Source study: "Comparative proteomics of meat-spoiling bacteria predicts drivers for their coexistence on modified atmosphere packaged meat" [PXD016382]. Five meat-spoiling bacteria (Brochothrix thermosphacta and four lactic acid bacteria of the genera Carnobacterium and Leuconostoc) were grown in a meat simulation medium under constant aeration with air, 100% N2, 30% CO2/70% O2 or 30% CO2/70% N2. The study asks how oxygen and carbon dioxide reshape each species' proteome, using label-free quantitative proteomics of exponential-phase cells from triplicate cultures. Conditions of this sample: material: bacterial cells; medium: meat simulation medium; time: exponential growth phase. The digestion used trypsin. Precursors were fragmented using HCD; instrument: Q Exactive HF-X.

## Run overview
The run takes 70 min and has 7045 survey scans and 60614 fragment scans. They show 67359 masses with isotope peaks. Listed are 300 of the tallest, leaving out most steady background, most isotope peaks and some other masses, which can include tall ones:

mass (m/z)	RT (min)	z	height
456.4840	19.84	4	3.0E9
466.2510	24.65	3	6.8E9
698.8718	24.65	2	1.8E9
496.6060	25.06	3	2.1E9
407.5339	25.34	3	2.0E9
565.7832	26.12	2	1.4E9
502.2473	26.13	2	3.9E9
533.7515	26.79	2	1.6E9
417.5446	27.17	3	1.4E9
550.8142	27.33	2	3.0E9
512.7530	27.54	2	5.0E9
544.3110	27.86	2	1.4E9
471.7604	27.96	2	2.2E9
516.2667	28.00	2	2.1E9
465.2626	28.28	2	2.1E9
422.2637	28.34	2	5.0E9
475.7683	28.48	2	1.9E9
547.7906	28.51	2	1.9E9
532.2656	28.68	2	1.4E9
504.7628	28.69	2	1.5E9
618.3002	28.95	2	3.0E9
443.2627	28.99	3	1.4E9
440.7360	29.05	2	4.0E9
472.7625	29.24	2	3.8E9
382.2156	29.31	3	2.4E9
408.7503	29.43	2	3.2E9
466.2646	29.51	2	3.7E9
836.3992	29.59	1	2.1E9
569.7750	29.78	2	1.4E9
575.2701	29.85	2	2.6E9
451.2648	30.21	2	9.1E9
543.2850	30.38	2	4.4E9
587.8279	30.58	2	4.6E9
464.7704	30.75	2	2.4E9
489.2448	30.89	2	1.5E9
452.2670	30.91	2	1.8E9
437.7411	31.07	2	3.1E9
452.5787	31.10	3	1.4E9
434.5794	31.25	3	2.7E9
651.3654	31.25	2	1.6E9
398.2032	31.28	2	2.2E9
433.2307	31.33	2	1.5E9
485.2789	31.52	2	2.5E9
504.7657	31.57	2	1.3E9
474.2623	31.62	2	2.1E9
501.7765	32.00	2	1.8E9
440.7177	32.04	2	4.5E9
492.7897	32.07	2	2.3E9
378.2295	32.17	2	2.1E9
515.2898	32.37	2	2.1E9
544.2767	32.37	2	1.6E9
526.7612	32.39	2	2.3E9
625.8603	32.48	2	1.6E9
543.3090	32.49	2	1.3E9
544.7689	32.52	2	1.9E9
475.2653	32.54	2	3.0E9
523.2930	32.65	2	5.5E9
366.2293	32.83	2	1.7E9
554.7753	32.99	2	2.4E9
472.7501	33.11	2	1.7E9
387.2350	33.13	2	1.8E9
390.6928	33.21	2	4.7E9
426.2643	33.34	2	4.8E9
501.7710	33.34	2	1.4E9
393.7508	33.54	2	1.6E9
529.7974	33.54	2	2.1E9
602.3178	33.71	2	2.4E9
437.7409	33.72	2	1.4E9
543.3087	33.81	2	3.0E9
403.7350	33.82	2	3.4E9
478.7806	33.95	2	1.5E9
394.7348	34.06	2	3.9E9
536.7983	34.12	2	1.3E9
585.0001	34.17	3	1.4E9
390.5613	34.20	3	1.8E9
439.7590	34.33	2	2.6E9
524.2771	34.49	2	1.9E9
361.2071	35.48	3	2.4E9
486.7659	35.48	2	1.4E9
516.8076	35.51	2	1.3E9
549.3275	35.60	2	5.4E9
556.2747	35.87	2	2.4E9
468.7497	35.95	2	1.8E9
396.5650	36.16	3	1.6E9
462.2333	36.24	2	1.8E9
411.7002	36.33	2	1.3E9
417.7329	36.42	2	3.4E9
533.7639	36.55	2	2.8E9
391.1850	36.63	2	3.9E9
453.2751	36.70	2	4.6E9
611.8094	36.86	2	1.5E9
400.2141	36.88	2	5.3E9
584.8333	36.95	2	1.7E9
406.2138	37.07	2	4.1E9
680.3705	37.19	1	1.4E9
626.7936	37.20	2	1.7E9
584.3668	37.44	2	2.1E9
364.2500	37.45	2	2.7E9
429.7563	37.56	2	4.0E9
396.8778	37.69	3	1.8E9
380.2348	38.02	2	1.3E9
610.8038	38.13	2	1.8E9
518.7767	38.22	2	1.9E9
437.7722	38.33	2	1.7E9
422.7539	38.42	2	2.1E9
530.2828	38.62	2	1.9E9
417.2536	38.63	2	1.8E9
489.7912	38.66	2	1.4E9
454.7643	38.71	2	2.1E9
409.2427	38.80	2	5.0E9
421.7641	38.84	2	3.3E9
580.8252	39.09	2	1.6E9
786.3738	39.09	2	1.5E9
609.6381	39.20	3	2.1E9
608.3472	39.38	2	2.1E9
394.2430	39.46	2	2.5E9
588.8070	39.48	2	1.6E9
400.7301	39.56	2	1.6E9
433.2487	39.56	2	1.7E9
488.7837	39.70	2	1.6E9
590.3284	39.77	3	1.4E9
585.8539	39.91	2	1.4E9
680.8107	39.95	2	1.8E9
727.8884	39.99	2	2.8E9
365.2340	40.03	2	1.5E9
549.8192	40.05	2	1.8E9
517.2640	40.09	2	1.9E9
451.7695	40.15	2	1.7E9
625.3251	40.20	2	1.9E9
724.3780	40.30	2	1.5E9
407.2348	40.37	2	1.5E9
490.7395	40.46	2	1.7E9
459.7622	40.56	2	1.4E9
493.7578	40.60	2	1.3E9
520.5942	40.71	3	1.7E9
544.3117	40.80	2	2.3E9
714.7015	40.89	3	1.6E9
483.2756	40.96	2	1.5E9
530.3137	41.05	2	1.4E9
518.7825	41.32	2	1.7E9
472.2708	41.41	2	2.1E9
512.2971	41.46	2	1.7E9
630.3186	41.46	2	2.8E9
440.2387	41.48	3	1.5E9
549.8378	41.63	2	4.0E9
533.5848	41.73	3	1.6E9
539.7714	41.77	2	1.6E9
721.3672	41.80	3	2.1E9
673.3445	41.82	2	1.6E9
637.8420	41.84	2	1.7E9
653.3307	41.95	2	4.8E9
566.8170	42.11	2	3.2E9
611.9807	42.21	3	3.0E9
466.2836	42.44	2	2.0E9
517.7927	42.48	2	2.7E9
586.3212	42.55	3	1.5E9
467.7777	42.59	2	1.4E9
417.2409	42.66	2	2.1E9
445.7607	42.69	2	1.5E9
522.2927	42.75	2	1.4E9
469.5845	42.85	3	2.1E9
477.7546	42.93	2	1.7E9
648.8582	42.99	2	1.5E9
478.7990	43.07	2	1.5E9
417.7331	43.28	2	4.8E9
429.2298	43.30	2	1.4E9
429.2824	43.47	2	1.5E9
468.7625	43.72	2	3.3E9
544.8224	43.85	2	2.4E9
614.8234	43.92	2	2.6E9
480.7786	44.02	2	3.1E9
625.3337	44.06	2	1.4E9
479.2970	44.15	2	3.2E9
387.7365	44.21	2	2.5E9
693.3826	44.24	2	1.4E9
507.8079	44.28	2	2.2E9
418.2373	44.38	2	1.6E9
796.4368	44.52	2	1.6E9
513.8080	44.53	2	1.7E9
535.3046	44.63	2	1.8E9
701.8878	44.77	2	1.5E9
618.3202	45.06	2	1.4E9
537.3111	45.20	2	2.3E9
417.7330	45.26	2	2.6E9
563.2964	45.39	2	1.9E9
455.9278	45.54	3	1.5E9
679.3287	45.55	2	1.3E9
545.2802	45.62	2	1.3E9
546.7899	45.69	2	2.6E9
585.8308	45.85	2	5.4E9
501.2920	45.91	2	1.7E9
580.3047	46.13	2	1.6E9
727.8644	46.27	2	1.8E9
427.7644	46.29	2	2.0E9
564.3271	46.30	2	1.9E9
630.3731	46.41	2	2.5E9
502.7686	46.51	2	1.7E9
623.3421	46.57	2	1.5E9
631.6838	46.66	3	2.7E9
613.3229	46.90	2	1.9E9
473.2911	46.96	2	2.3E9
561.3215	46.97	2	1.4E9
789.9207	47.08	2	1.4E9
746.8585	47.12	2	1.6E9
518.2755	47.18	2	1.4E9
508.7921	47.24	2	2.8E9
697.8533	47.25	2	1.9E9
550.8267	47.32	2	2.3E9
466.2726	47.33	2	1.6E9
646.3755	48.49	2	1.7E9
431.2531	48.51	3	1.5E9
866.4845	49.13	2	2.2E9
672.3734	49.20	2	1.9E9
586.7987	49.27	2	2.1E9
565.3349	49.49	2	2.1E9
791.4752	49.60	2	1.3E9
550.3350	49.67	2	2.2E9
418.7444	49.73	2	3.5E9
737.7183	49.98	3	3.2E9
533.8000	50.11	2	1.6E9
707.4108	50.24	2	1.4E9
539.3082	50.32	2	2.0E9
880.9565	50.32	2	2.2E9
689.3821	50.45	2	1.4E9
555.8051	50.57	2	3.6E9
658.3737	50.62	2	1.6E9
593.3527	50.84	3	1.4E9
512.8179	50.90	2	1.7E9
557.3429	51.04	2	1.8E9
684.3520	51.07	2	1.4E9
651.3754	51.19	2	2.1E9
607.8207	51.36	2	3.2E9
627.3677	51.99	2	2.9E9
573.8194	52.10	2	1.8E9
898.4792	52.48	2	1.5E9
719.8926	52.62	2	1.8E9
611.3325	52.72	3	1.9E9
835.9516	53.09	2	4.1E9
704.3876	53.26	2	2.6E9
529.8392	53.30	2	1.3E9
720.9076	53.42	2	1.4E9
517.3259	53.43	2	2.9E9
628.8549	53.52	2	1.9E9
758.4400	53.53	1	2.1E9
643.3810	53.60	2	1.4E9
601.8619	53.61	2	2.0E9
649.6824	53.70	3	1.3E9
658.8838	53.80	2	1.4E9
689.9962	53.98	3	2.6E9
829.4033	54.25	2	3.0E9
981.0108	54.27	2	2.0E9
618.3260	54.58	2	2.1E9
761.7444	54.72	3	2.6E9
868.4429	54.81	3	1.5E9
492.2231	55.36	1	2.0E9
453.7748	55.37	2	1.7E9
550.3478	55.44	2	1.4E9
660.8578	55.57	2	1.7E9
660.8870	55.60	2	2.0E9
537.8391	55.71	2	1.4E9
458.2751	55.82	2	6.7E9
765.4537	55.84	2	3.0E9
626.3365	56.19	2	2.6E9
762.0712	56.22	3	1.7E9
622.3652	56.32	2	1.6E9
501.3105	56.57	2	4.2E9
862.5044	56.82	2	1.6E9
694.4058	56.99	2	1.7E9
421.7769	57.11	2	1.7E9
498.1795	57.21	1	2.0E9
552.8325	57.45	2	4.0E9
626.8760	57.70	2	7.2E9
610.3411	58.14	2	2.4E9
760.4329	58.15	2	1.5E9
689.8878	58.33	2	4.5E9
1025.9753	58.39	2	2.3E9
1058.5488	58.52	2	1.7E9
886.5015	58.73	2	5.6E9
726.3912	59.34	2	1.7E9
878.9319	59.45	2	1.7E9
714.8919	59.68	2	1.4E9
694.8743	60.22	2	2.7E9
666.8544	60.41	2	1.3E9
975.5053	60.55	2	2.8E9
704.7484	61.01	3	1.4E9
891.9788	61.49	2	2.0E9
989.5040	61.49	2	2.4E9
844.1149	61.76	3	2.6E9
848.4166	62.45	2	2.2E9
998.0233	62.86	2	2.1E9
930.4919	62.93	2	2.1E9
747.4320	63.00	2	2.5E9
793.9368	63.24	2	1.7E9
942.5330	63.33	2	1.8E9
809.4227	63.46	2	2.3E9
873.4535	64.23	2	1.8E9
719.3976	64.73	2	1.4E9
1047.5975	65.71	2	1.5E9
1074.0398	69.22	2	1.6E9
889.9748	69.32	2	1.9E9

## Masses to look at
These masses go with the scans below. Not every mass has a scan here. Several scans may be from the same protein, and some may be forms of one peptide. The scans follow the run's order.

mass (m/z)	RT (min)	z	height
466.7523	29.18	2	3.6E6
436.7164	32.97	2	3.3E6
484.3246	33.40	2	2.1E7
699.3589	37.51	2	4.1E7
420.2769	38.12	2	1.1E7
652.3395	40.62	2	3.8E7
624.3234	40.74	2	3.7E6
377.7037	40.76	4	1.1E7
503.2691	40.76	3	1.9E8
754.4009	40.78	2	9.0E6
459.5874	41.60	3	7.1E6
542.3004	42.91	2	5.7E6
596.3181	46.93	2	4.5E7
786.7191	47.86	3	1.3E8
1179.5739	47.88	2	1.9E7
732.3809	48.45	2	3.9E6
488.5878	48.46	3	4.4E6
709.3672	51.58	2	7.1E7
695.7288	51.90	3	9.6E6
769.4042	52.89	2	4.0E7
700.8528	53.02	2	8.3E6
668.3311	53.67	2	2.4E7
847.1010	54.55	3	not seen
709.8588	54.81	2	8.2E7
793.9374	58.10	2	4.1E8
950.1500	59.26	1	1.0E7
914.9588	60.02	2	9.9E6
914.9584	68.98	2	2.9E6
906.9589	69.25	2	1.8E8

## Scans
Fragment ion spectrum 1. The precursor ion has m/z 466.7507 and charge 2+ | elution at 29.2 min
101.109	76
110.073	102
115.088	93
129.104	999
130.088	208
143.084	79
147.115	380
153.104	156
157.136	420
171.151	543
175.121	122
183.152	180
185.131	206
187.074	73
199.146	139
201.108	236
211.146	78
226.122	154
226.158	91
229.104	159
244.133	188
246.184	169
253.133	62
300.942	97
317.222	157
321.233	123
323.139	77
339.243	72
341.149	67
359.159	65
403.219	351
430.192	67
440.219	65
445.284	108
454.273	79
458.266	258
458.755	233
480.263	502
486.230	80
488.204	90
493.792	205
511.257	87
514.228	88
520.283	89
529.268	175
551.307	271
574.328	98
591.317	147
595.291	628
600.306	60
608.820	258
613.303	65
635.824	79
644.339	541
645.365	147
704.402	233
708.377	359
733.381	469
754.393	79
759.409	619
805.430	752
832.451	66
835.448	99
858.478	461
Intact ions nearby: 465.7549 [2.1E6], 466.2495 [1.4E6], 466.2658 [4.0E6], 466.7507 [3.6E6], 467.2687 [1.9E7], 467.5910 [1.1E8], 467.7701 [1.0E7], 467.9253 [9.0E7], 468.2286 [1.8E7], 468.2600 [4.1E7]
Proposed sequence: PMLATGGSAK [strong, 85%] / something else [very weak, 15%]
Peak identities: y1-H2O at 129.104; y1 at 147.115; a2 at 201.108; y8 at 704.402; y1-NH3 at 130.088; b2 at 229.104; y7 at 591.317; y9 at 835.448; y6 at 520.283; K immonium at 101.109

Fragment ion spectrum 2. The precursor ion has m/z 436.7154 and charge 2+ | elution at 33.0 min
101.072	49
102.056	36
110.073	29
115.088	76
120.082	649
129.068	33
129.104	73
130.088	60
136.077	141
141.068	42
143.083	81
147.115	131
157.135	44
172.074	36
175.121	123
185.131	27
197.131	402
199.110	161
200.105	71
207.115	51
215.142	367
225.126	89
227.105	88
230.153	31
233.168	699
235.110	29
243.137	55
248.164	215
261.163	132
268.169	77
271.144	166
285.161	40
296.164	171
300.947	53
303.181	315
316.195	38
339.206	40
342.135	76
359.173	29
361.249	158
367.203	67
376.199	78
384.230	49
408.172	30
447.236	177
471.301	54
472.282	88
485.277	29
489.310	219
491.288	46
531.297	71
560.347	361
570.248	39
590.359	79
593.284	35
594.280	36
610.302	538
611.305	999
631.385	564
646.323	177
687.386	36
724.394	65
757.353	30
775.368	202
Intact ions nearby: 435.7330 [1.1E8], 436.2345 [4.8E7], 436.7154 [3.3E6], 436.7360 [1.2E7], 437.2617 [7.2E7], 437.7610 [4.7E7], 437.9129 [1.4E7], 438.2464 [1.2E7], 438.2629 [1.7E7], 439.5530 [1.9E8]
Proposed sequence: PEDIDQR [weak, 60%] / something else [weak, 40%]
Peak identities: y2 at 303.181; y6 at 775.368; y5 at 646.323; a2 at 199.110; y1 at 175.121; b2 at 227.105; b3 at 342.135; y4 at 531.297; Q immonium at 101.072; b5 at 570.248; E immonium at 102.056; y6-H2O at 757.353

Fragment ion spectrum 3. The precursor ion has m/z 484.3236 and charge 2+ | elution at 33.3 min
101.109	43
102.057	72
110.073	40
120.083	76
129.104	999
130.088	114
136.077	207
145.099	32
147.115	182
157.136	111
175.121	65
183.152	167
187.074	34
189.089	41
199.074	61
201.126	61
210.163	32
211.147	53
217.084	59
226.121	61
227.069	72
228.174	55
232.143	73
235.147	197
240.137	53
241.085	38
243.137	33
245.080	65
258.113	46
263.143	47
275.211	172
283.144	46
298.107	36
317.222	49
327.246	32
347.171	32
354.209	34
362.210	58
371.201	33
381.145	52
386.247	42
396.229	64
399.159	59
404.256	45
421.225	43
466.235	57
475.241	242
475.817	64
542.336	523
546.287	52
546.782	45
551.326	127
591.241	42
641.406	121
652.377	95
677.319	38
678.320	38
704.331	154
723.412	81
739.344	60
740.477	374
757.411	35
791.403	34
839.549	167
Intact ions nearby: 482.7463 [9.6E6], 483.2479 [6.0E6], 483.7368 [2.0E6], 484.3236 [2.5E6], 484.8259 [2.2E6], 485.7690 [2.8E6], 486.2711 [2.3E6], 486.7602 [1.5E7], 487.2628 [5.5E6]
Proposed sequence: KVVVPQGLK [very strong, 99%]
Peak identities: y1-H2O at 129.104; y5 at 542.336; y7 at 740.477; y1 at 147.115; y8 at 839.549; y6 at 641.406; y1-NH3 at 130.088; int PQGL at 396.229; b2 at 228.174; b2-NH3 at 211.147; y3 at 317.222; int PQG at 283.144; a1 at 101.109; b3 at 327.246; b2-H2O at 210.163

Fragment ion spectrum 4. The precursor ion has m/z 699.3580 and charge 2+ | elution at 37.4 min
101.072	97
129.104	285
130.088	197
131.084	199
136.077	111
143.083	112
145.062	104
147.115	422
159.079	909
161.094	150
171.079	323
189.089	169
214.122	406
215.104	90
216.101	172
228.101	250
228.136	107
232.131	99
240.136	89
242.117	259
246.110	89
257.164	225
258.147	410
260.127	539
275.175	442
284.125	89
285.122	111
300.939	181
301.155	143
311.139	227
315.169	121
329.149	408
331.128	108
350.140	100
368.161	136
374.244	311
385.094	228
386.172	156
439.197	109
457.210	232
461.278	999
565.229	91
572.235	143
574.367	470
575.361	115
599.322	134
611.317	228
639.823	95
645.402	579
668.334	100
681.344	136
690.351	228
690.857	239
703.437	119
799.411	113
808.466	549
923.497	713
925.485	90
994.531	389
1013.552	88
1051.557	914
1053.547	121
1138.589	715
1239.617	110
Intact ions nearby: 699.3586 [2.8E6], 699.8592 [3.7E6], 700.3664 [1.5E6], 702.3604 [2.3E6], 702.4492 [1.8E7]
Proposed sequence: TGTSGADYALSVQK [very strong, 99%]
Peak identities: y4 at 461.278; y10 at 1051.557; b2 at 159.079; y11 at 1138.589; y8 at 923.497; y6 at 645.402; y7 at 808.466; b3 at 260.127; y5 at 574.367; y2 at 275.175; y1 at 147.115; y2-NH3 at 258.147; b4-H2O at 329.149; y9 at 994.531; int TS-H2O at 171.079; y3 at 374.244; y1-H2O at 129.104; b3-H2O at 242.117; int GTS-H2O at 228.101; precursor-H2O(2+) 13C at 690.857; b6-H2O at 457.210; precursor-H2O(2+) at 690.351; y12-H2O(2+) at 611.317; y2-H2O at 257.164; a2 at 131.084; y1-NH3 at 130.088; int SGA at 216.101; int TS at 189.089; b5-H2O at 386.172; int TS-CO at 161.094; b7-H2O at 572.235; int SVQ at 315.169; Y immonium at 136.077; int SGAD at 331.128; int VQ at 228.136; int SG at 145.062; int ADY at 350.140; a3 at 232.131; Q immonium at 101.072; y13-H2O(2+) at 639.823; int GTS at 246.110

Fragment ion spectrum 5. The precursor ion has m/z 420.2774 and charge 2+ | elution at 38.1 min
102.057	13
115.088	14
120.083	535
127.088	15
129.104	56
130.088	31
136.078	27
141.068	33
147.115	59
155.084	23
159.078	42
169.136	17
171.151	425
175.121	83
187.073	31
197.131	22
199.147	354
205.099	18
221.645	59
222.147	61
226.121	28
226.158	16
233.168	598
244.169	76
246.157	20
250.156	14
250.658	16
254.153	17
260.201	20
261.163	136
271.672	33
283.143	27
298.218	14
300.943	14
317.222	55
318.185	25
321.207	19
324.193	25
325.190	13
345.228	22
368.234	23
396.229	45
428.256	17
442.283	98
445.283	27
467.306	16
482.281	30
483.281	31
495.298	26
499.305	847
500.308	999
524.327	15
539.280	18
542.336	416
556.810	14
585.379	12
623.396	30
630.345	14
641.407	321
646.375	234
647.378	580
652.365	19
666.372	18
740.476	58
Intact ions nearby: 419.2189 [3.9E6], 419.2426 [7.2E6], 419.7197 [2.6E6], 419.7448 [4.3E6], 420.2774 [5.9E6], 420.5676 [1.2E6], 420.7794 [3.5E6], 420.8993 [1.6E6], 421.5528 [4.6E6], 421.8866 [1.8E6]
Against scan 3, this peptide measures about 128.09 Da lighter. Recurring here: scan 3's y1, y3, y5, y6 and y7. Shifted by that mass: that scan's b3 to 199.147 (b2 here).
Proposed sequence: VVVPQGLK [very strong, 99%]
Peak identities: a2 at 171.151; y5 at 542.336; b2 at 199.147; y6 at 641.407; y1 at 147.115; y7 at 740.476; y1-H2O at 129.104; y3 at 317.222; int PQGL at 396.229; y5(2+) at 271.672; y1-NH3 at 130.088; y4 at 445.283; int PQG at 283.143; y2 at 260.201; y6(2+) at 321.207; y4-NH3 at 428.256; b3 at 298.218; int VPQ at 325.190

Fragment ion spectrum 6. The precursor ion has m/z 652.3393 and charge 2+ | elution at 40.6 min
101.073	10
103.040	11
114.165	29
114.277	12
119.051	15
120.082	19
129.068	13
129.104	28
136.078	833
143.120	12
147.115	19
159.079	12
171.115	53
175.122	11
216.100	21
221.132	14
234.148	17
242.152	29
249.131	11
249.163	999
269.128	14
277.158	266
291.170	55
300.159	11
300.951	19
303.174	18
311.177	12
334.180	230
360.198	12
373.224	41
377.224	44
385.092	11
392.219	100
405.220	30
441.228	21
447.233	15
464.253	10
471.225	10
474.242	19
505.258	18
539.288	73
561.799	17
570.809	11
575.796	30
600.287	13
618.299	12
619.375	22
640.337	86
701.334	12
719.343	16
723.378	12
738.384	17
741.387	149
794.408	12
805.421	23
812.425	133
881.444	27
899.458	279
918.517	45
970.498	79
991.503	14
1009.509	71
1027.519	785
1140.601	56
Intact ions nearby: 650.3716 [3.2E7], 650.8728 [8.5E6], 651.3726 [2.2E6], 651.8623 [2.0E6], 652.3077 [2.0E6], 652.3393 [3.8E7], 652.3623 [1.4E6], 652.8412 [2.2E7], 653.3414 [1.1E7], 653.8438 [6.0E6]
Proposed sequence: YLGASATTFTGSK [very strong, 99%]
Peak identities: a2 at 249.163; Y immonium at 136.078; y11 at 1027.519; y9 at 899.458; b2 at 277.158; b3 at 334.180; y7 at 741.387; y8 at 812.425; y4 at 392.219; y6 at 640.337; y10 at 970.498; y5 at 539.288; y11-H2O at 1009.509; y12 at 1140.601; y3 at 291.170; int LG at 171.115; a4 at 377.224; b4 at 405.220; int LGA at 242.152; y1-H2O at 129.104; y9-H2O at 881.444; int GAS at 216.100; y9-H2O(2+) at 441.228; F immonium at 120.082; y1 at 147.115; b5-H2O at 474.242; y11-H2O(2+) at 505.258; y12-H2O(2+) at 561.799; y2 at 234.148; int GA at 129.068; y8-H2O at 794.408; int AS at 159.079; y7-H2O at 723.378; int LG-CO at 143.120; y12(2+) at 570.809; int GA-CO at 101.073

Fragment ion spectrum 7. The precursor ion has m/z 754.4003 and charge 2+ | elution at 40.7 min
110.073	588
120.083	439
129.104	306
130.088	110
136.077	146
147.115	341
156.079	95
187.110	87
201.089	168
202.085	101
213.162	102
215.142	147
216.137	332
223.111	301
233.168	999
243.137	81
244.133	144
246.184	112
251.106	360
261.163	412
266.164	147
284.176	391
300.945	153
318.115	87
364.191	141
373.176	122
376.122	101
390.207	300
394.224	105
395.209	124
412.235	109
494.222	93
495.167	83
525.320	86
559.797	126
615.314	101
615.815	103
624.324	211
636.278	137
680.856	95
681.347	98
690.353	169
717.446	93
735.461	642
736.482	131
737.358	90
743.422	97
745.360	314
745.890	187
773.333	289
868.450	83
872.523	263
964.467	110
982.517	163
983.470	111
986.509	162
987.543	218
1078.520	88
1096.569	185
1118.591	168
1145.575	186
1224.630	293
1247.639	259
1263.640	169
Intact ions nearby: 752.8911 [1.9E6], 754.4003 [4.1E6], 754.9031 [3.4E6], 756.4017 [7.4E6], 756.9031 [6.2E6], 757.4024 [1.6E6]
Proposed sequence: FIEMDHPLIQHK [very strong, 99%]
Peak identities: a2 at 233.168; y6 at 735.461; H immonium at 110.073; F immonium at 120.083; b2 at 261.163; y2 at 284.176; y1 at 147.115; y1-H2O at 129.104; b3 at 390.207; b10 at 1224.630; b6 at 773.333; y7 at 872.523; y10 at 1247.639; y8 at 987.543; y10(2+) at 624.324; precursor-NH3(2+) at 745.890; b9 at 1096.569; y9 at 1118.591; y2-H2O at 266.164; int IE-CO at 215.142; b5 at 636.278; y9(2+) at 559.797; y3-NH3 at 395.209; b8 at 983.470; y1-NH3 at 130.088; y3 at 412.235; y3-H2O at 394.224; y10-NH3(2+) at 615.815; y10-H2O(2+) at 615.314; int EMD at 376.122; b11(2+) at 681.347; y11(2+) at 680.856; y4 at 525.320; int IE at 243.137

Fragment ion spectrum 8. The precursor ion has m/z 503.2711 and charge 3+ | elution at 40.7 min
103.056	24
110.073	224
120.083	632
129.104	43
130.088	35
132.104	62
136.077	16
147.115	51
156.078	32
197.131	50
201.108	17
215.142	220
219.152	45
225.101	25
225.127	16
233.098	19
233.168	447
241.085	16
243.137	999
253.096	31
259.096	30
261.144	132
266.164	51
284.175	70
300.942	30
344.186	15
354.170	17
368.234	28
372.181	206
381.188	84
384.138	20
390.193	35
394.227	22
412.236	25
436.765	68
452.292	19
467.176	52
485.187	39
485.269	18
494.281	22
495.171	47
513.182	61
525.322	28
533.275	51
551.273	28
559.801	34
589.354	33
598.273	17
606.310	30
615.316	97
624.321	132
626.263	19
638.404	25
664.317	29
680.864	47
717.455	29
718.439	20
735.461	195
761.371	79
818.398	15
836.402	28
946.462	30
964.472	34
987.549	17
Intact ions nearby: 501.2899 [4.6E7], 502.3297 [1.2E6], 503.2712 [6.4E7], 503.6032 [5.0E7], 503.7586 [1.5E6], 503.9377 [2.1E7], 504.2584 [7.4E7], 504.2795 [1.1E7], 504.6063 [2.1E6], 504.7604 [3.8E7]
The same neutral mass as scan 7, at another charge and at about the same time. The peaks in common include that scan's y2, y3, y4, y6, y8, y9(2+), y10(2+) and y11(2+).
Proposed sequence: FIEMDHPLIQHK [very strong, 99%]
Peak identities: int IE at 243.137; F immonium at 120.083; a2 at 233.168; H immonium at 110.073; int IE-CO at 215.142; y6 at 735.461; y10(2+) at 624.321; y10-H2O(2+) at 615.316; y2 at 284.175; y7(2+) at 436.765; int EMDH at 513.182; y2-H2O at 266.164; y1 at 147.115; y11(2+) at 680.864; y1-H2O at 129.104; y1-NH3 at 130.088; y9(2+) at 559.801; int PLIQH at 589.354; int DH at 253.096; y4 at 525.322; y6(2+) at 368.234; int DH-CO at 225.101; y3 at 412.236; y5 at 638.404; y3-H2O at 394.227; y8(2+) at 494.281; y6-NH3 at 718.439; int MDH at 384.138; int PLIQ at 452.292; y8-H2O(2+) at 485.269; y8 at 987.549; int IE-H2O at 225.127

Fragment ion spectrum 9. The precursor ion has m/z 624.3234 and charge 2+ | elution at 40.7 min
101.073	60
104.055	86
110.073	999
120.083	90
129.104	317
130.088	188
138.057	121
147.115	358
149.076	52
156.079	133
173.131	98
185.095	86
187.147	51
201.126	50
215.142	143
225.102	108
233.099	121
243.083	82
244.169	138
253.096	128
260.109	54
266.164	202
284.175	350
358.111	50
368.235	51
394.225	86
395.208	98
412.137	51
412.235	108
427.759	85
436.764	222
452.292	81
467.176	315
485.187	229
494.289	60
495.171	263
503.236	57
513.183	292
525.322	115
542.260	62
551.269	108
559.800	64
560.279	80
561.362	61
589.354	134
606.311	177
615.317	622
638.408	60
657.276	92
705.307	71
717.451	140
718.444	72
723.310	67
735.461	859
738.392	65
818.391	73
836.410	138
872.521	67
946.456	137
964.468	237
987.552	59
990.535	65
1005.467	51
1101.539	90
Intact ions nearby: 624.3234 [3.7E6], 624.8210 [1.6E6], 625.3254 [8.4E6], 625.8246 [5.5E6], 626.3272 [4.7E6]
Relative to scan 7, the neutral mass is about 260.15 Da lighter. The peaks in common include scan 7's y1, y2, y3, y4, y6, y7, y8 and y9(2+). Moved by the same mass, divided by the ion's charge: that scan's b6 to 513.183 (b4 here), b9 to 836.410 (b7 here), b10 to 964.468 (b8 here), b11(2+) to 551.269 (b9(2+) here).
Proposed sequence: EMDHPLIQHK [very strong, 99%]
Peak identities: H immonium at 110.073; y6 at 735.461; precursor-H2O(2+) at 615.317; y1 at 147.115; y2 at 284.175; y1-H2O at 129.104; b4 at 513.183; b4-H2O at 495.171; b8 at 964.468; a4 at 485.187; y7(2+) at 436.764; y2-H2O at 266.164; y1-NH3 at 130.088; b7 at 836.410; b8-H2O at 946.456; int PLIQH at 589.354; int DH at 253.096; a2 at 233.099; y4 at 525.322; int DH-CO at 225.102; y3 at 412.235; b9(2+) at 551.269; y3-NH3 at 395.208; b9 at 1101.539; y3-H2O at 394.225; M immonium at 104.055; b2-H2O at 243.083; int PLIQ at 452.292; b7-H2O at 818.391; b6-H2O at 705.307; y7 at 872.521; y9(2+) at 559.800; b9-H2O(2+) at 542.260; Q immonium at 101.073; y5 at 638.408; y8 at 987.552; y6(2+) at 368.235; b3-H2O at 358.111

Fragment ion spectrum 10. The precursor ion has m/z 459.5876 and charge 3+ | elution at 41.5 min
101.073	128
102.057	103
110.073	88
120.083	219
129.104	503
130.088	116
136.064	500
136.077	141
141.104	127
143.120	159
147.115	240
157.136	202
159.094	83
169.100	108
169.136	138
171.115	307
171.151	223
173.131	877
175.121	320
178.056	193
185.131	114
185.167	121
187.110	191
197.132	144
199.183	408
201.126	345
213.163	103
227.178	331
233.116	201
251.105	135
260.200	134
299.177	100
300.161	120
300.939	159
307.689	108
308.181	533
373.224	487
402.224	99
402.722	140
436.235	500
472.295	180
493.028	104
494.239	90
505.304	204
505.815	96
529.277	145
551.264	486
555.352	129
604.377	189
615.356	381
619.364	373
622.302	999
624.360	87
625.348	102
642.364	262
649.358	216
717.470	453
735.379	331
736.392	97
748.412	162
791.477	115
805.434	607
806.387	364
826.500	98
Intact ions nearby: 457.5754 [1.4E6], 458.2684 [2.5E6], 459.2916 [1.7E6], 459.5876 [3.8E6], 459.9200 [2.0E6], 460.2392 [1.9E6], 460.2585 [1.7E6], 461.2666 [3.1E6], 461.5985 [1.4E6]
Proposed sequence: GKNTQLLADFNR [very strong, 99%]
Peak identities: y5 at 622.302; y3 at 436.235; y4 at 551.264; y1 at 175.121; b6 at 642.364; F immonium at 120.083; b5 at 529.277; Q immonium at 101.073; b2-NH3 at 169.100; b6-H2O at 624.360
Probable second peptide in the scan: LGEFVPTR (2+, m/z 459.77): b2 at 171.115; b3 at 300.161; y3 at 373.224; y4 at 472.295; y5 at 619.364; y6 at 748.412; y7 at 805.434

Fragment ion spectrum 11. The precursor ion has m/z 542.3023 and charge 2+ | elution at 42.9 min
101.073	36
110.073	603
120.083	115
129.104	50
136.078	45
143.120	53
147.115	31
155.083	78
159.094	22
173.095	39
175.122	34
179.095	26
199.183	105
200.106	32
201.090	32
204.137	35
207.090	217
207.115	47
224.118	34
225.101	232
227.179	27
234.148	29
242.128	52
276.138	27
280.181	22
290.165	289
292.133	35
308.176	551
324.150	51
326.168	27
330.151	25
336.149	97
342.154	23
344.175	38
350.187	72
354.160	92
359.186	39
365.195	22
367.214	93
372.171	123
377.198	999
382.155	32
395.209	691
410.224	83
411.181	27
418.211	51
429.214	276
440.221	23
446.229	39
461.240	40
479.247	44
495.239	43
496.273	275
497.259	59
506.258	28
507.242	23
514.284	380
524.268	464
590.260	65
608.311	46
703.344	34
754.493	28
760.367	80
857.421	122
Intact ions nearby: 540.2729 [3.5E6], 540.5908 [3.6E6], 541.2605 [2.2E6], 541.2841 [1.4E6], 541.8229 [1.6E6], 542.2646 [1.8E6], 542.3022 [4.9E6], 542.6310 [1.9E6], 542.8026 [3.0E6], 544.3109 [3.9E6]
Proposed sequence: IIPGLGDAGDR [strong, 85%] / something else [very weak, 15%]
Peak identities: y9(2+) at 429.214; y8-NH3(2+) at 372.171; y9 at 857.421; a2 at 199.183; y8 at 760.367; y6 at 590.260; y4 at 418.211; y1 at 175.122; y7 at 703.344; b2 at 227.179

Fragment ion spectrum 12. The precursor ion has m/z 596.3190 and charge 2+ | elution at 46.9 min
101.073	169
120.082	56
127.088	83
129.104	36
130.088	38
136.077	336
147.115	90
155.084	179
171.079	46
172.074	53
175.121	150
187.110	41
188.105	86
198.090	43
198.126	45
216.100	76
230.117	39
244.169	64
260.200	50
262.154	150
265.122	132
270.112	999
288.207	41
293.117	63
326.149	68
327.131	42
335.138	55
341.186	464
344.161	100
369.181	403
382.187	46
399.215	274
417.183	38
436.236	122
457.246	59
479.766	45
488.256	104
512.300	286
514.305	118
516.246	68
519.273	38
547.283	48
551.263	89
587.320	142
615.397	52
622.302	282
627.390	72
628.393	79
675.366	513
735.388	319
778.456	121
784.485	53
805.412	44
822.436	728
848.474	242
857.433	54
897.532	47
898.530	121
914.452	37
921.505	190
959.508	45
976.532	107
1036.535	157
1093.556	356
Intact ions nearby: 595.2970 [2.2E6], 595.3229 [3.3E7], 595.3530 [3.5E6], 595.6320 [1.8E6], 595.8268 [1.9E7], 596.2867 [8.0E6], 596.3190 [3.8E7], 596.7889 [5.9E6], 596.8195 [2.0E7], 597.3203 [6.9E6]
Against scan 10, this peptide measures about 185.12 Da lighter. The peaks in common include scan 10's y1, y3, y4 and y5. Moved by the same mass: scan 10's b5 to 344.161 (b3 here), b6 to 457.246 (b4 here).
Proposed sequence: NTQLLADFNR [very strong, 99%]
Peak identities: y6 at 735.388; y5 at 622.302; y7 at 848.474; Q immonium at 101.073; y1 at 175.121; y3 at 436.236; y8 at 976.532; b3 at 344.161; y4 at 551.263; a2 at 188.105; b2 at 216.100; b3-H2O at 326.149; b4 at 457.246; F immonium at 120.082; y8-H2O(2+) at 479.766; y8-NH3 at 959.508; b2-H2O at 198.090; b3-NH3 at 327.131

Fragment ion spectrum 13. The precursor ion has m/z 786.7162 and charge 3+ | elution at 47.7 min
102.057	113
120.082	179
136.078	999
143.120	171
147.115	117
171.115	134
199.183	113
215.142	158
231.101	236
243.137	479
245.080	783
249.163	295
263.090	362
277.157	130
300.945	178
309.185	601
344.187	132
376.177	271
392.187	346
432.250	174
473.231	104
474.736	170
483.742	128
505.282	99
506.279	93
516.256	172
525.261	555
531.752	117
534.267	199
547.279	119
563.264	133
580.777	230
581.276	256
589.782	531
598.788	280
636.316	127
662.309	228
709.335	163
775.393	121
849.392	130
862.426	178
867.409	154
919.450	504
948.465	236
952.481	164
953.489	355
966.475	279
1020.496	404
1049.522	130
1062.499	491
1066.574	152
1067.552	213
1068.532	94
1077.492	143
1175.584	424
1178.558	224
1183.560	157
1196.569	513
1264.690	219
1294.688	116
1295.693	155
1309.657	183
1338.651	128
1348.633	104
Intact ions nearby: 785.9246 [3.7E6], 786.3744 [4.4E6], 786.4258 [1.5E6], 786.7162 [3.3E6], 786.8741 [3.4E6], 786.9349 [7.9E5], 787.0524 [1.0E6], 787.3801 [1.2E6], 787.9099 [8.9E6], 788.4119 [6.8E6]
Proposed sequence: AVQEAHPDVDIYTGSLDDGLDK [very strong, 99%]
Peak identities: Y immonium at 136.078; y9 at 919.450; b10 at 1062.499; b11 at 1175.584; y10 at 1020.496; int DIY at 392.187; y6 at 662.309; y8 at 862.426; y4 at 432.250; a2 at 143.120; y11 at 1183.560; b2 at 171.115; b12 at 1338.651; b6 at 636.316; y7 at 775.393; y5 at 547.279; b10(2+) at 531.752; y1 at 147.115; E immonium at 102.057
Probable second peptide in the scan: EGGHTVGAGTVTEIED (2+, m/z 786.37): y2 at 263.090; y3 at 376.177; b6 at 581.276; b8 at 709.335; b10 at 867.409; b11 at 966.475; b13 at 1196.569; b14 at 1309.657

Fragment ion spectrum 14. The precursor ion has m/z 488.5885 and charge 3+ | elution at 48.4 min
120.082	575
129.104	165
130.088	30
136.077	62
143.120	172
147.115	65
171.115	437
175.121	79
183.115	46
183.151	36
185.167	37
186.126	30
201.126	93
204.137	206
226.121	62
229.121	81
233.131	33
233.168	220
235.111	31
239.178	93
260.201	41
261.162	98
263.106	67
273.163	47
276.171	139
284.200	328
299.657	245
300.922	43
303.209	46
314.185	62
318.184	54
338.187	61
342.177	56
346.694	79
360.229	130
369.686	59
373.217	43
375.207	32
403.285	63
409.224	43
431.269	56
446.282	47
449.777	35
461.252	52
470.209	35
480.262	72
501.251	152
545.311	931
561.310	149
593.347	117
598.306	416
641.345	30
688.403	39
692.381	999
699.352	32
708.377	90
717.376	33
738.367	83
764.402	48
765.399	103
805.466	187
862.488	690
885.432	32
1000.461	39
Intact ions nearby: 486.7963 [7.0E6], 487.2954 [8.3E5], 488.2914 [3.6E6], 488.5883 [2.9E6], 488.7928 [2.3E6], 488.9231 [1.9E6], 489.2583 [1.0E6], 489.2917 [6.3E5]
Proposed sequence: KAVFDFGTPYYR [very strong, 99%]
Peak identities: F immonium at 120.082; y4 at 598.306; y4(2+) at 299.657; y3 at 501.251; b5 at 561.310; b7 at 765.399; b6 at 708.377; y6-H2O at 738.367; y1 at 175.121; Y immonium at 136.077; y2 at 338.187; y6-H2O(2+) at 369.686; int AVF at 318.184; b4 at 446.282; b2-NH3 at 183.115; y8-H2O at 1000.461; y5 at 699.352; y7-H2O at 885.432

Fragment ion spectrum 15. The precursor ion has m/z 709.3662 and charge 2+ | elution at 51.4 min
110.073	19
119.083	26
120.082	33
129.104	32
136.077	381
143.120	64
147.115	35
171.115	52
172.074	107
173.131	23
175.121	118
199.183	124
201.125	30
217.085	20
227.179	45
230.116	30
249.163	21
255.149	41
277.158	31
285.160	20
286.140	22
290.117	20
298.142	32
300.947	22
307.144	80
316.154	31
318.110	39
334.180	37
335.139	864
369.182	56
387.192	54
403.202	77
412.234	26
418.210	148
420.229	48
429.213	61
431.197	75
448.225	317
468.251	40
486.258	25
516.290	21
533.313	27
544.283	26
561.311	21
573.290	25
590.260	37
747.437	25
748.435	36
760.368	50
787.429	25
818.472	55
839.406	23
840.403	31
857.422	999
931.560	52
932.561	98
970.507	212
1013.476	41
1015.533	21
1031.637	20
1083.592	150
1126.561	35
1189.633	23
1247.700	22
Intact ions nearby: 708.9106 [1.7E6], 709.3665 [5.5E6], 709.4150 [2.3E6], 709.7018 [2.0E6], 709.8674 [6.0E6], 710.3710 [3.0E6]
Relative to scan 11, this peptide measures about 334.13 Da heavier. Shared peaks include that scan's y1, y4, y6, y8, y9 and y9(2+). Moved by the same mass: that scan's b2 to 561.311 (b5 here).
Proposed sequence: NGYIIPGLGDAGDR [very strong, 99%]
Peak identities: y9 at 857.422; b3 at 335.139; Y immonium at 136.077; b4 at 448.225; y10 at 970.507; y11 at 1083.592; y4 at 418.210; int II-CO at 199.183; y1 at 175.121; b2 at 172.074; a3 at 307.144; b4-NH3 at 431.197; int GL-CO at 143.120; y9(2+) at 429.213; int GL at 171.115; y8 at 760.368; a4 at 420.229; int II at 227.179; b3-NH3 at 318.110; y6 at 590.260; int GYI at 334.180; int YI at 277.158; a5 at 533.313; b5-NH3 at 544.283; y9-H2O at 839.406; int YI-CO at 249.163; b5 at 561.311

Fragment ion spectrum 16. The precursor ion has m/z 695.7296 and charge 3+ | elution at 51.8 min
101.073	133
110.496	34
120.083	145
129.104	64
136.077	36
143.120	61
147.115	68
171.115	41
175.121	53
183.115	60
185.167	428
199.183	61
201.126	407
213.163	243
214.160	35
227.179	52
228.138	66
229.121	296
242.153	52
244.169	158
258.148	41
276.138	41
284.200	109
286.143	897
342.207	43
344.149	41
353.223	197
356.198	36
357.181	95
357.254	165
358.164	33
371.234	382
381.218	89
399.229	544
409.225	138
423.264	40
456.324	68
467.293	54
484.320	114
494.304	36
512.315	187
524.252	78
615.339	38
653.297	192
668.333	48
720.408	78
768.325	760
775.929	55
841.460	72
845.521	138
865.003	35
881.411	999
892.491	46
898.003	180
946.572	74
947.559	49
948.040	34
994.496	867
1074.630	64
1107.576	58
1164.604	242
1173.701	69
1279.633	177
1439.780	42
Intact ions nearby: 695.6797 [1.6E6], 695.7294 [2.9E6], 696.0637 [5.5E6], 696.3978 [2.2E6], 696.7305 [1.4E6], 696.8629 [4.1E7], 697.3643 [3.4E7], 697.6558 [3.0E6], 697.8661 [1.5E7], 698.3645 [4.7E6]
Proposed sequence: DLQLEDVVVQTPVATTTKK [strong, 90%]
Peak identities: a2 at 201.126; b2 at 229.121; y8 at 845.521; Q immonium at 101.073; b3 at 357.181; y9 at 946.572; y11 at 1173.701; y1 at 147.115; y10 at 1074.630; y1-H2O at 129.104; int EDV at 344.149; y8(2+) at 423.264; y16(2+) at 865.003; int LED at 358.164

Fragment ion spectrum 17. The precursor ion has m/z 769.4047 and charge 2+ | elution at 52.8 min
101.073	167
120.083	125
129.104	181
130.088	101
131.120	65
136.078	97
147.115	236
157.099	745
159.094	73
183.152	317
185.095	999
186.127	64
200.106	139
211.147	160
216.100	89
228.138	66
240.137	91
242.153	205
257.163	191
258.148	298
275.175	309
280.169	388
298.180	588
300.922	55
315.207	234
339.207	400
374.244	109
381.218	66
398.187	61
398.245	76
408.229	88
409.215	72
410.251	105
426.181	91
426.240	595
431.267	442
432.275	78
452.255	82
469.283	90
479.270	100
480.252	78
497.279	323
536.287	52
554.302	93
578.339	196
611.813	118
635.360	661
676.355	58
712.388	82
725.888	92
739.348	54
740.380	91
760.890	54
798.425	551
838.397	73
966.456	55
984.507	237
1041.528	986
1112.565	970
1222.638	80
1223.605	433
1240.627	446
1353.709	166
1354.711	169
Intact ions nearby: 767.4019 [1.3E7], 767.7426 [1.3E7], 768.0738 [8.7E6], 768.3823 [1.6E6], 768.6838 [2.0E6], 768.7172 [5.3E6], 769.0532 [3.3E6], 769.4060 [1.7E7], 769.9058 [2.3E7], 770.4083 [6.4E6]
Proposed sequence: SPIQAGWYGFGVQK [very strong, 99%]
Peak identities: b2 at 185.095; y9 at 1041.528; y10 at 1112.565; a2 at 157.099; y6 at 635.360; b4 at 426.240; b3 at 298.180; y7 at 798.425; y11 at 1240.627; y4 at 431.267; y11-NH3 at 1223.605; int PIQ at 339.207; b3-H2O at 280.169; b5 at 497.279; int PI-CO at 183.152; y2 at 275.175; y2-NH3 at 258.148; y8 at 984.507; y1 at 147.115; int IQ at 242.153; y5 at 578.339; y2-H2O at 257.163; y1-H2O at 129.104; y12 13C at 1354.711; Q immonium at 101.073; y12 at 1353.709; int PI at 211.147; int QA at 200.106; F immonium at 120.083; y3 at 374.244; y1-NH3 at 130.088; b5-H2O at 479.270; Y immonium at 136.078; b6 at 554.302; y13(2+) at 725.888; b7 at 740.380; a5 at 469.283; b4-H2O at 408.229; a7 at 712.388; b5-NH3 at 480.252; a4 at 398.245; W immonium at 159.094; b4-NH3 at 409.215; int VQ at 228.138; precursor-NH3(2+) at 760.890; b6-H2O at 536.287

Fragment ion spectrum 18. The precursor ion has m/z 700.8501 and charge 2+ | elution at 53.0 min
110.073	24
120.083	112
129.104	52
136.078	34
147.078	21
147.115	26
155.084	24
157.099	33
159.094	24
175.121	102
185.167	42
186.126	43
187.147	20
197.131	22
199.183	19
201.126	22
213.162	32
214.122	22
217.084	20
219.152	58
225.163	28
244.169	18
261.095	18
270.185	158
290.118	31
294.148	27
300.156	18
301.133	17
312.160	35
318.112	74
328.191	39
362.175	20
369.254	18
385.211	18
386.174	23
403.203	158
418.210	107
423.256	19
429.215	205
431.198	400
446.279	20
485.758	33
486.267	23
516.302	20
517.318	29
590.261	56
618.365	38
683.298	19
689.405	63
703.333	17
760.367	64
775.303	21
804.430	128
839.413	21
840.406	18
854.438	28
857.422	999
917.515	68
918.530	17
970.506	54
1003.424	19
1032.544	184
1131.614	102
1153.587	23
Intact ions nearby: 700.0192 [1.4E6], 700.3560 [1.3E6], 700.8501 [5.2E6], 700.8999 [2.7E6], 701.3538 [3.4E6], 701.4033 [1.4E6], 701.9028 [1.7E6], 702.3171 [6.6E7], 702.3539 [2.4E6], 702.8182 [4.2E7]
Relative to scan 15, this peptide measures about 17.03 Da lighter. The peaks in common include scan 15's y1, y4, y6, y8, y9, y9(2+) and y10. Shifted by that mass: that scan's b3 to 318.112, b4 to 431.198.
Proposed sequence: N[Ammonia-loss]GYIIPGLGDAGDR [moderate, 70%] / something else [very weak, 30%]
Peak identities: y9 at 857.422; b4 at 431.198; y9(2+) at 429.215; a4 at 403.203; y4 at 418.210; y1 at 175.121; b3 at 318.112; y8 at 760.367; y6 at 590.261; y10 at 970.506; Y immonium at 136.078; y10(2+) at 485.758; a3 at 290.118; int PG at 155.084; y9-H2O at 839.413

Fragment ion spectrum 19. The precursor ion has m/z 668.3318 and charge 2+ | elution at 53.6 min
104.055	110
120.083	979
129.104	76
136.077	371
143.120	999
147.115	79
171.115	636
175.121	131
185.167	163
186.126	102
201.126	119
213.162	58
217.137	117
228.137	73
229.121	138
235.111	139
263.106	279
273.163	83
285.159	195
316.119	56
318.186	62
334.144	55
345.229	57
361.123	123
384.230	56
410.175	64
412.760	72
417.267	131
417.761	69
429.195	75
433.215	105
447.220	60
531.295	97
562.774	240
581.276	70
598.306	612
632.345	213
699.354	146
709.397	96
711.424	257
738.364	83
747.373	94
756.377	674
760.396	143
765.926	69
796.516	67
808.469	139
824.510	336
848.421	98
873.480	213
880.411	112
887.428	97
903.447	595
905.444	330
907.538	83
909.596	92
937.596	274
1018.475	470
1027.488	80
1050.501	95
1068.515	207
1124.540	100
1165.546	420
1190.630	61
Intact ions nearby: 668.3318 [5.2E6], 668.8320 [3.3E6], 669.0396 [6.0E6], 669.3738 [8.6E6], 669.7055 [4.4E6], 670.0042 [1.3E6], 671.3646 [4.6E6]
Relative to scan 14, this peptide measures about 128.09 Da lighter. The peaks in common include scan 14's y1, y4 and y5. Moved by the same mass: scan 14's b4 to 318.186 (b3 here), b5 to 433.215 (b4 here).
Proposed sequence: AVFDFGTPYYR [very strong, 99%]
Peak identities: a2 at 143.120; F immonium at 120.083; y6 at 756.377; b2 at 171.115; y4 at 598.306; y7 at 903.447; y8 at 1018.475; y9 at 1165.546; Y immonium at 136.077; int FD at 263.106; y5 at 699.354; int FD-CO at 235.111; y1 at 175.121; b4 at 433.215; y6-H2O at 738.364; y4-NH3 at 581.276; int FDF at 410.175; b3 at 318.186
Probable second peptide in the scan: SGRPISILLYGTDTGELGR (3+, m/z 669.04): y3 at 345.229; y5 at 531.295; y6 at 632.345; b7 at 711.424; y7 at 747.373; b8 at 824.510; y8 at 848.421; y9 at 905.444; b9 at 937.596; y10 at 1068.515

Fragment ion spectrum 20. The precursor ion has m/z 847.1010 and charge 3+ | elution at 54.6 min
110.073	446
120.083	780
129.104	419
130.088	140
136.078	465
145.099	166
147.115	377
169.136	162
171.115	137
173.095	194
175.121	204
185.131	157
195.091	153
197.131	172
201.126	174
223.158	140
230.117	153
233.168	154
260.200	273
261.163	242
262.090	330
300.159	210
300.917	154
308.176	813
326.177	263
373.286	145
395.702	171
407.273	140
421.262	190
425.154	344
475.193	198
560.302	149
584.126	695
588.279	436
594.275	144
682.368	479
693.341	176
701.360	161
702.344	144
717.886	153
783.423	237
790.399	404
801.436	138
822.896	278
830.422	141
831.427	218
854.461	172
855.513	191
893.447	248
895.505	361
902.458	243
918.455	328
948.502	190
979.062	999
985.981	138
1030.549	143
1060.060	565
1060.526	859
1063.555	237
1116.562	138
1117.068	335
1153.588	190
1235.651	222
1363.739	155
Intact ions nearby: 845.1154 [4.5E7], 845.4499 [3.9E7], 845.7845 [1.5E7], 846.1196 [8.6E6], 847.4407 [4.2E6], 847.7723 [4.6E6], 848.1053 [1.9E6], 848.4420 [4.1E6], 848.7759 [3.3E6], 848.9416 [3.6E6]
Proposed sequence: IGHIGMYRDEETLEPVEYFIK [strong, 90%]
Peak identities: b3 at 308.176; F immonium at 120.083; Y immonium at 136.078; H immonium at 110.073; y1-H2O at 129.104; y19(3+) at 790.399; y1 at 147.115; y7 at 895.505; y18(2+) 13C at 1117.068; b14(2+) at 822.896; y2 at 260.200; int EPV at 326.177; b4 at 421.262; y1-NH3 at 130.088; y3 at 407.273; y18(2+) at 1116.562; b2 at 171.115

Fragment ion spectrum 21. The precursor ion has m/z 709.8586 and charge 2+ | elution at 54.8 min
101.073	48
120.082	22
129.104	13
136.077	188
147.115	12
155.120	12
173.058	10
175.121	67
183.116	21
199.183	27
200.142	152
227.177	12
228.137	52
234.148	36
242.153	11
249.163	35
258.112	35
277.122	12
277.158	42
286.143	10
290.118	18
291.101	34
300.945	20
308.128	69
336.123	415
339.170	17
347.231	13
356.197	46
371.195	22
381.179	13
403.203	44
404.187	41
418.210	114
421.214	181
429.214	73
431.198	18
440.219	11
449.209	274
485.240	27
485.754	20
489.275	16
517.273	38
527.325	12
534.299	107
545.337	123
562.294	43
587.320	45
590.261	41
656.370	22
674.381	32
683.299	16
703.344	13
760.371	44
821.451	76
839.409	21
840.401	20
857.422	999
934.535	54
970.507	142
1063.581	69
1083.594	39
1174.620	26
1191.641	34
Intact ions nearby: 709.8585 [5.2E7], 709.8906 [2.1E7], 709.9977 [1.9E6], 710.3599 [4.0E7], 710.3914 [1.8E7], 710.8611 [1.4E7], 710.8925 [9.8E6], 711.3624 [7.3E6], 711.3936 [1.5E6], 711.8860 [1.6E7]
Relative to scan 15, the neutral mass is about 0.98 Da heavier. The peaks in common include scan 15's y1, y4, y6, y8, y9, y9(2+), y10 and y11. Shifted by that mass: scan 15's b2 to 173.058, b3 to 336.123, b4 to 449.209, b5 to 562.294.
Proposed sequence: N[Deamidated]GYIIPGLGDAGDR [very strong, 98%]
Peak identities: y9 at 857.422; b3 at 336.123; b4 at 449.209; Y immonium at 136.077; a4 at 421.214; y10 at 970.507; y4 at 418.210; a5 at 534.299; y9(2+) at 429.214; a3 at 308.128; y1 at 175.121; int GLG at 228.137; y8 at 760.371; b5 at 562.294; int YI at 277.158; y6 at 590.261; y11 at 1083.594; int YI-CO at 249.163; int II-CO at 199.183; y9-H2O at 839.409; y9-NH3 at 840.401; y10(2+) at 485.754; b4-H2O at 431.198; y7 at 703.344; int II at 227.177; int PGLGD at 440.219; b2 at 173.058; int LGD at 286.143

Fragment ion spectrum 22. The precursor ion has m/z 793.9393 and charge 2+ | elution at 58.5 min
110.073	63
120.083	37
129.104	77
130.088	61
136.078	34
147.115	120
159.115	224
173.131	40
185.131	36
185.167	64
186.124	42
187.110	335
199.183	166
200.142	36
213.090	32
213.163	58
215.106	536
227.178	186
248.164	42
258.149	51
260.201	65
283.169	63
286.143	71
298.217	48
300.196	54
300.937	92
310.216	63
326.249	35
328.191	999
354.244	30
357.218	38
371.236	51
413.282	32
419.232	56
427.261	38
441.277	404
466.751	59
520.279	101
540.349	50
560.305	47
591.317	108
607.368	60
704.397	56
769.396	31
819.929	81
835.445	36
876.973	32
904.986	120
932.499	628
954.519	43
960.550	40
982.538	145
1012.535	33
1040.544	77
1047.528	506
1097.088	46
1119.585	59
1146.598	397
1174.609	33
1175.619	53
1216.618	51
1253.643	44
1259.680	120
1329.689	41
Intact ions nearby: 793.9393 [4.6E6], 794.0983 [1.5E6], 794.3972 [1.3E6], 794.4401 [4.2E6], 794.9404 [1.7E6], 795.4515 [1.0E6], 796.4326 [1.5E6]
Against scan 1, the neutral mass is about 654.38 Da heavier. Shared peaks include scan 1's y1, y6, y7, y8 and y9.
Proposed sequence: DVLLVDPMLATGGSAK [very strong, 99%]
Peak identities: b3 at 328.191; y10 at 932.499; b2 at 215.106; y11 at 1047.528; b4 at 441.277; y12 at 1146.598; a2 at 187.110; int LL at 227.178; int LL-CO at 199.183; y1 at 147.115; y13 at 1259.680; y7 at 591.317; y6 at 520.279; y1-H2O at 129.104; int VL-CO at 185.167; y1-NH3 at 130.088; y10(2+) at 466.751; int VL at 213.163; y8 at 704.397; y5 at 419.232; a3 at 300.196; b5 at 540.349; y9 at 835.445; y2-H2O at 200.142; int LA at 185.131; int VLL at 326.249; a4 at 413.282; int DP at 213.090

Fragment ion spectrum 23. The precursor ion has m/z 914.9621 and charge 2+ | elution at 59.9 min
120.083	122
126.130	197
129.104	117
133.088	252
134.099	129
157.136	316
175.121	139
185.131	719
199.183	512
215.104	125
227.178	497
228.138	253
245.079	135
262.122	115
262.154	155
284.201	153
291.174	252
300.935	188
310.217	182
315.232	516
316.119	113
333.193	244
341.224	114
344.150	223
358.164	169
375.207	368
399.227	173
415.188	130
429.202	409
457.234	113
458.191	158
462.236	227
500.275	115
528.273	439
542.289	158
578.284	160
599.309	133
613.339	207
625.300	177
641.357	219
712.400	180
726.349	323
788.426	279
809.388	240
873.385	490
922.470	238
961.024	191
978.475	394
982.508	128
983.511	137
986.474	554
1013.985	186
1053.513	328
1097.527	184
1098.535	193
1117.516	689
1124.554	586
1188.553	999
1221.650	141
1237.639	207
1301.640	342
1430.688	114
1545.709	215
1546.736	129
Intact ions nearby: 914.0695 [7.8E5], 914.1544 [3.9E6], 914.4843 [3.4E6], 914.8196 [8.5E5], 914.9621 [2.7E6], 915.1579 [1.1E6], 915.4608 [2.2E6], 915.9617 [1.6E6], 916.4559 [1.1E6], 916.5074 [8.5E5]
Proposed sequence: ALVDEIAMLM[Oxidation]TYEASR [strong, 90%]
Peak identities: y10 at 1188.553; b2 at 185.131; y9 at 1117.516; y10-CH4SO at 1124.554; y8 at 986.474; y7 at 873.385; b5 at 528.273; int DEIA at 429.202; y11 at 1301.640; y9-CH4SO at 1053.513; y6 at 726.349; a2 at 157.136; y3 at 333.193; y7-CH4SO at 809.388; y8-CH4SO at 922.470; y4 at 462.236; int VDE at 344.150; b6 at 641.357; y13 at 1545.709; y11-CH4SO at 1237.639; b7 at 712.400; y5 at 625.300; b4 at 399.227; int DEI at 358.164; y2 at 262.154; b3 at 284.201; y1 at 175.121; int DE at 245.079; int VD at 215.104; a5 at 500.275; y12 at 1430.688; int LVDE at 457.234

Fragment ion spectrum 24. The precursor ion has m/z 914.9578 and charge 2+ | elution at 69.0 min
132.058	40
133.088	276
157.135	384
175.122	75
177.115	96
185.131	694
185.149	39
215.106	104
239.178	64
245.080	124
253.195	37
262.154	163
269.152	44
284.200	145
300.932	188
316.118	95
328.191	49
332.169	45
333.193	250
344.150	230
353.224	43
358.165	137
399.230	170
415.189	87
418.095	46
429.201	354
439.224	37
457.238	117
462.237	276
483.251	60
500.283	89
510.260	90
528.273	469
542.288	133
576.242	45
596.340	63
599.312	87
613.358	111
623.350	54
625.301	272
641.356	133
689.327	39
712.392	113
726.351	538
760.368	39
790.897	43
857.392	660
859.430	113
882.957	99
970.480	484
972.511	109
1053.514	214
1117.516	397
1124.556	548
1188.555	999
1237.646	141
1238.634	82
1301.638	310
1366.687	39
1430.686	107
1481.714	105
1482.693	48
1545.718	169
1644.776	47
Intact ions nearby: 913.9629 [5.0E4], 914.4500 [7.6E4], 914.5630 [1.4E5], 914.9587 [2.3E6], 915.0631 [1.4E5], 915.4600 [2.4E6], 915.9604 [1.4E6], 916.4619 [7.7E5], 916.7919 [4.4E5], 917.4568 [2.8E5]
Same precursor as scan 23, but 9 min later. A modification may sit on another residue here, which would move the fragments between the two sites. Recurring here: scan 23's y4, y5, y6, y9, y10, y11, y12 and y13.
Proposed sequence: ALVDEIAM[Oxidation]LMTYEASR [very strong, 99%]
Peak identities: y10 at 1188.555; b2 at 185.131; y7 at 857.392; y10-CH4SO at 1124.556; y6 at 726.351; y8 at 970.480; b5 at 528.273; y9 at 1117.516; a2 at 157.135; int DEIA at 429.201; y11 at 1301.638; y4 at 462.237; y5 at 625.301; y3 at 333.193; int VDE at 344.150; y9-CH4SO at 1053.514; b4 at 399.230; y13 at 1545.718; y2 at 262.154; b3 at 284.200; y11-CH4SO at 1237.646; int DEI at 358.165; b6 at 641.356; int DE at 245.080; int LVDE at 457.238; b8 at 859.430; b7 at 712.392; b9 at 972.511; y12 at 1430.686; y13-CH4SO at 1481.714; int VD at 215.106; precursor-CH4SO(2+) at 882.957; b5-H2O at 510.260; y1 at 175.122; b6-H2O at 623.350; int LVD at 328.191; y14 at 1644.776; int IAM[Oxidation] at 332.169; y12-CH4SO at 1366.687

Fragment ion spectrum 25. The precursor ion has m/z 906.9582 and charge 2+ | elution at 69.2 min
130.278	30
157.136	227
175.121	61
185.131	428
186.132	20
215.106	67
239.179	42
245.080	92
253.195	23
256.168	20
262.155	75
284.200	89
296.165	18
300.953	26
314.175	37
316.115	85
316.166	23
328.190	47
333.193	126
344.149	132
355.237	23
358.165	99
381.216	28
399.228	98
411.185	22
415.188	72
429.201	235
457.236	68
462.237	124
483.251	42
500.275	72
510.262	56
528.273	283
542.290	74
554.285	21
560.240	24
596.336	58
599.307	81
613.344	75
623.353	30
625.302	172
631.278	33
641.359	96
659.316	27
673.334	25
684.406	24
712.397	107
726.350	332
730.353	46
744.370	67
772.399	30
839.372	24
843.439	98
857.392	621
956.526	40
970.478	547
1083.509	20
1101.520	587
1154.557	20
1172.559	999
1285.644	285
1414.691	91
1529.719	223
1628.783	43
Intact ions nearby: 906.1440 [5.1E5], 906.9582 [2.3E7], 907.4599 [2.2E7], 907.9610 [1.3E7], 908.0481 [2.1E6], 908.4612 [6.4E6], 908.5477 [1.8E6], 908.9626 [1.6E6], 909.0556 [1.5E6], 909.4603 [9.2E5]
Against scan 24, the neutral mass is about 16.00 Da lighter. Recurring here: scan 24's y1, y2, y3, y4, y5, y6, y7 and y8. Moved by the same mass: that scan's b8 to 843.439, b9 to 956.526, y9 to 1101.520, y10 to 1172.559, y11 to 1285.644.
Proposed sequence: ALVDEIAMLMTYEASR [very strong, 99%]
Peak identities: y10 at 1172.559; y7 at 857.392; y9 at 1101.520; y8 at 970.478; b2 at 185.131; y6 at 726.350; y11 at 1285.644; b5 at 528.273; int DEIA at 429.201; a2 at 157.136; y13 at 1529.719; y5 at 625.302; int VDE at 344.149; y3 at 333.193; y4 at 462.237; b7 at 712.397; int DEI at 358.165; b4 at 399.228; b8 at 843.439; b6 at 641.359; int DE at 245.080; y12 at 1414.691; b3 at 284.200; y2 at 262.155; a5 at 500.275; int LVDE at 457.236; int VD at 215.106; y1 at 175.121; b5-H2O at 510.262; int LVD at 328.190; y14 at 1628.783; b9 at 956.526; int EIA at 314.175; b6-H2O at 623.353; b4-H2O at 381.216; a7 at 684.406; y3-NH3 at 316.166; y9-H2O at 1083.509; y10-H2O at 1154.557; int EIA-H2O at 296.165

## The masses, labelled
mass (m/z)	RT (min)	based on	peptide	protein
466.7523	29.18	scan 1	PMLATGGSAK	upp
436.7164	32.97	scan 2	PEDIDQR (uncertain)	upp, if the peptide is right
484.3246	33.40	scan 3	KVVVPQGLK	/ Glutamine transport system permease protein GlnP (TC 3.A.1.3.2) (A0A9Q3SYM0)
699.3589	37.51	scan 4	TGTSGADYALSVQK	/ Glutamine transport system permease protein GlnP (TC 3.A.1.3.2) (A0A9Q3SYM0)
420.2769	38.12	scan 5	VVVPQGLK	/ Glutamine transport system permease protein GlnP (TC 3.A.1.3.2) (A0A9Q3SYM0)
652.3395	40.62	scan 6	YLGASATTFTGSK	/ Glutamine transport system permease protein GlnP (TC 3.A.1.3.2) (A0A9Q3SYM0)
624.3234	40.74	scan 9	EMDHPLIQHK	upp
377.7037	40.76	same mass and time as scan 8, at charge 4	FIEMDHPLIQHK	upp
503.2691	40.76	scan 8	FIEMDHPLIQHK	upp
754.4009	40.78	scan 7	FIEMDHPLIQHK	upp
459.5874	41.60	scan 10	GKNTQLLADFNR	/ Glutamine transport system permease protein GlnP (TC 3.A.1.3.2) (A0A9Q3SYM0)
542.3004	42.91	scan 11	IIPGLGDAGDR	upp
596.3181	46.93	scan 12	NTQLLADFNR	/ Glutamine transport system permease protein GlnP (TC 3.A.1.3.2) (A0A9Q3SYM0)
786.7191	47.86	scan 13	AVQEAHPDVDIYTGSLDDGLDK	upp
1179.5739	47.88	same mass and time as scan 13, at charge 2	AVQEAHPDVDIYTGSLDDGLDK	upp
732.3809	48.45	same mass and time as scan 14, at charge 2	KAVFDFGTPYYR	/ Glutamine transport system permease protein GlnP (TC 3.A.1.3.2) (A0A9Q3SYM0)
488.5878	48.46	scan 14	KAVFDFGTPYYR	/ Glutamine transport system permease protein GlnP (TC 3.A.1.3.2) (A0A9Q3SYM0)
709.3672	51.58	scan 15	NGYIIPGLGDAGDR	upp
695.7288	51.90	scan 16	DLQLEDVVVQTPVATTTKK	upp
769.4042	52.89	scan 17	SPIQAGWYGFGVQK	/ Glutamine transport system permease protein GlnP (TC 3.A.1.3.2) (A0A9Q3SYM0)
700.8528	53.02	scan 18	N[Ammonia-loss]GYIIPGLGDAGDR (uncertain)	upp, if the peptide is right
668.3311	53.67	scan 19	AVFDFGTPYYR	/ Glutamine transport system permease protein GlnP (TC 3.A.1.3.2) (A0A9Q3SYM0)
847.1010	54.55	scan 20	IGHIGMYRDEETLEPVEYFIK	upp
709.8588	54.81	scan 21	N[Deamidated]GYIIPGLGDAGDR	upp
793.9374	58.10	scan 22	DVLLVDPMLATGGSAK	upp
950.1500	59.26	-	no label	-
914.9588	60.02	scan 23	ALVDEIAMLM[Oxidation]TYEASR	upp
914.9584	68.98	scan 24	ALVDEIAM[Oxidation]LMTYEASR	upp
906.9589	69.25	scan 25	ALVDEIAMLMTYEASR	upp

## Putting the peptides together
- Scans 1, 7, 8, 9, 11, 13, 15, 16, 20, 21, 22, 23, 24 and 25: 10 peptides of Uracil phosphoribosyltransferase (upp, A0A9Q3T019). These scans cover residues 4-15, 31-65, 97-117, 126-141 and 169-204 of its 209 residues. Scans 2 and 18 may belong here too.
- Scans 3, 4, 5, 6, 10, 12, 14, 17 and 19: 9 peptides of / Glutamine transport system permease protein GlnP (TC 3.A.1.3.2) (C122C_0941, A0A9Q3SYM0). These scans cover residues 105-116, 144-157, 208-233, 251-263 and 401-409 of its 482 residues.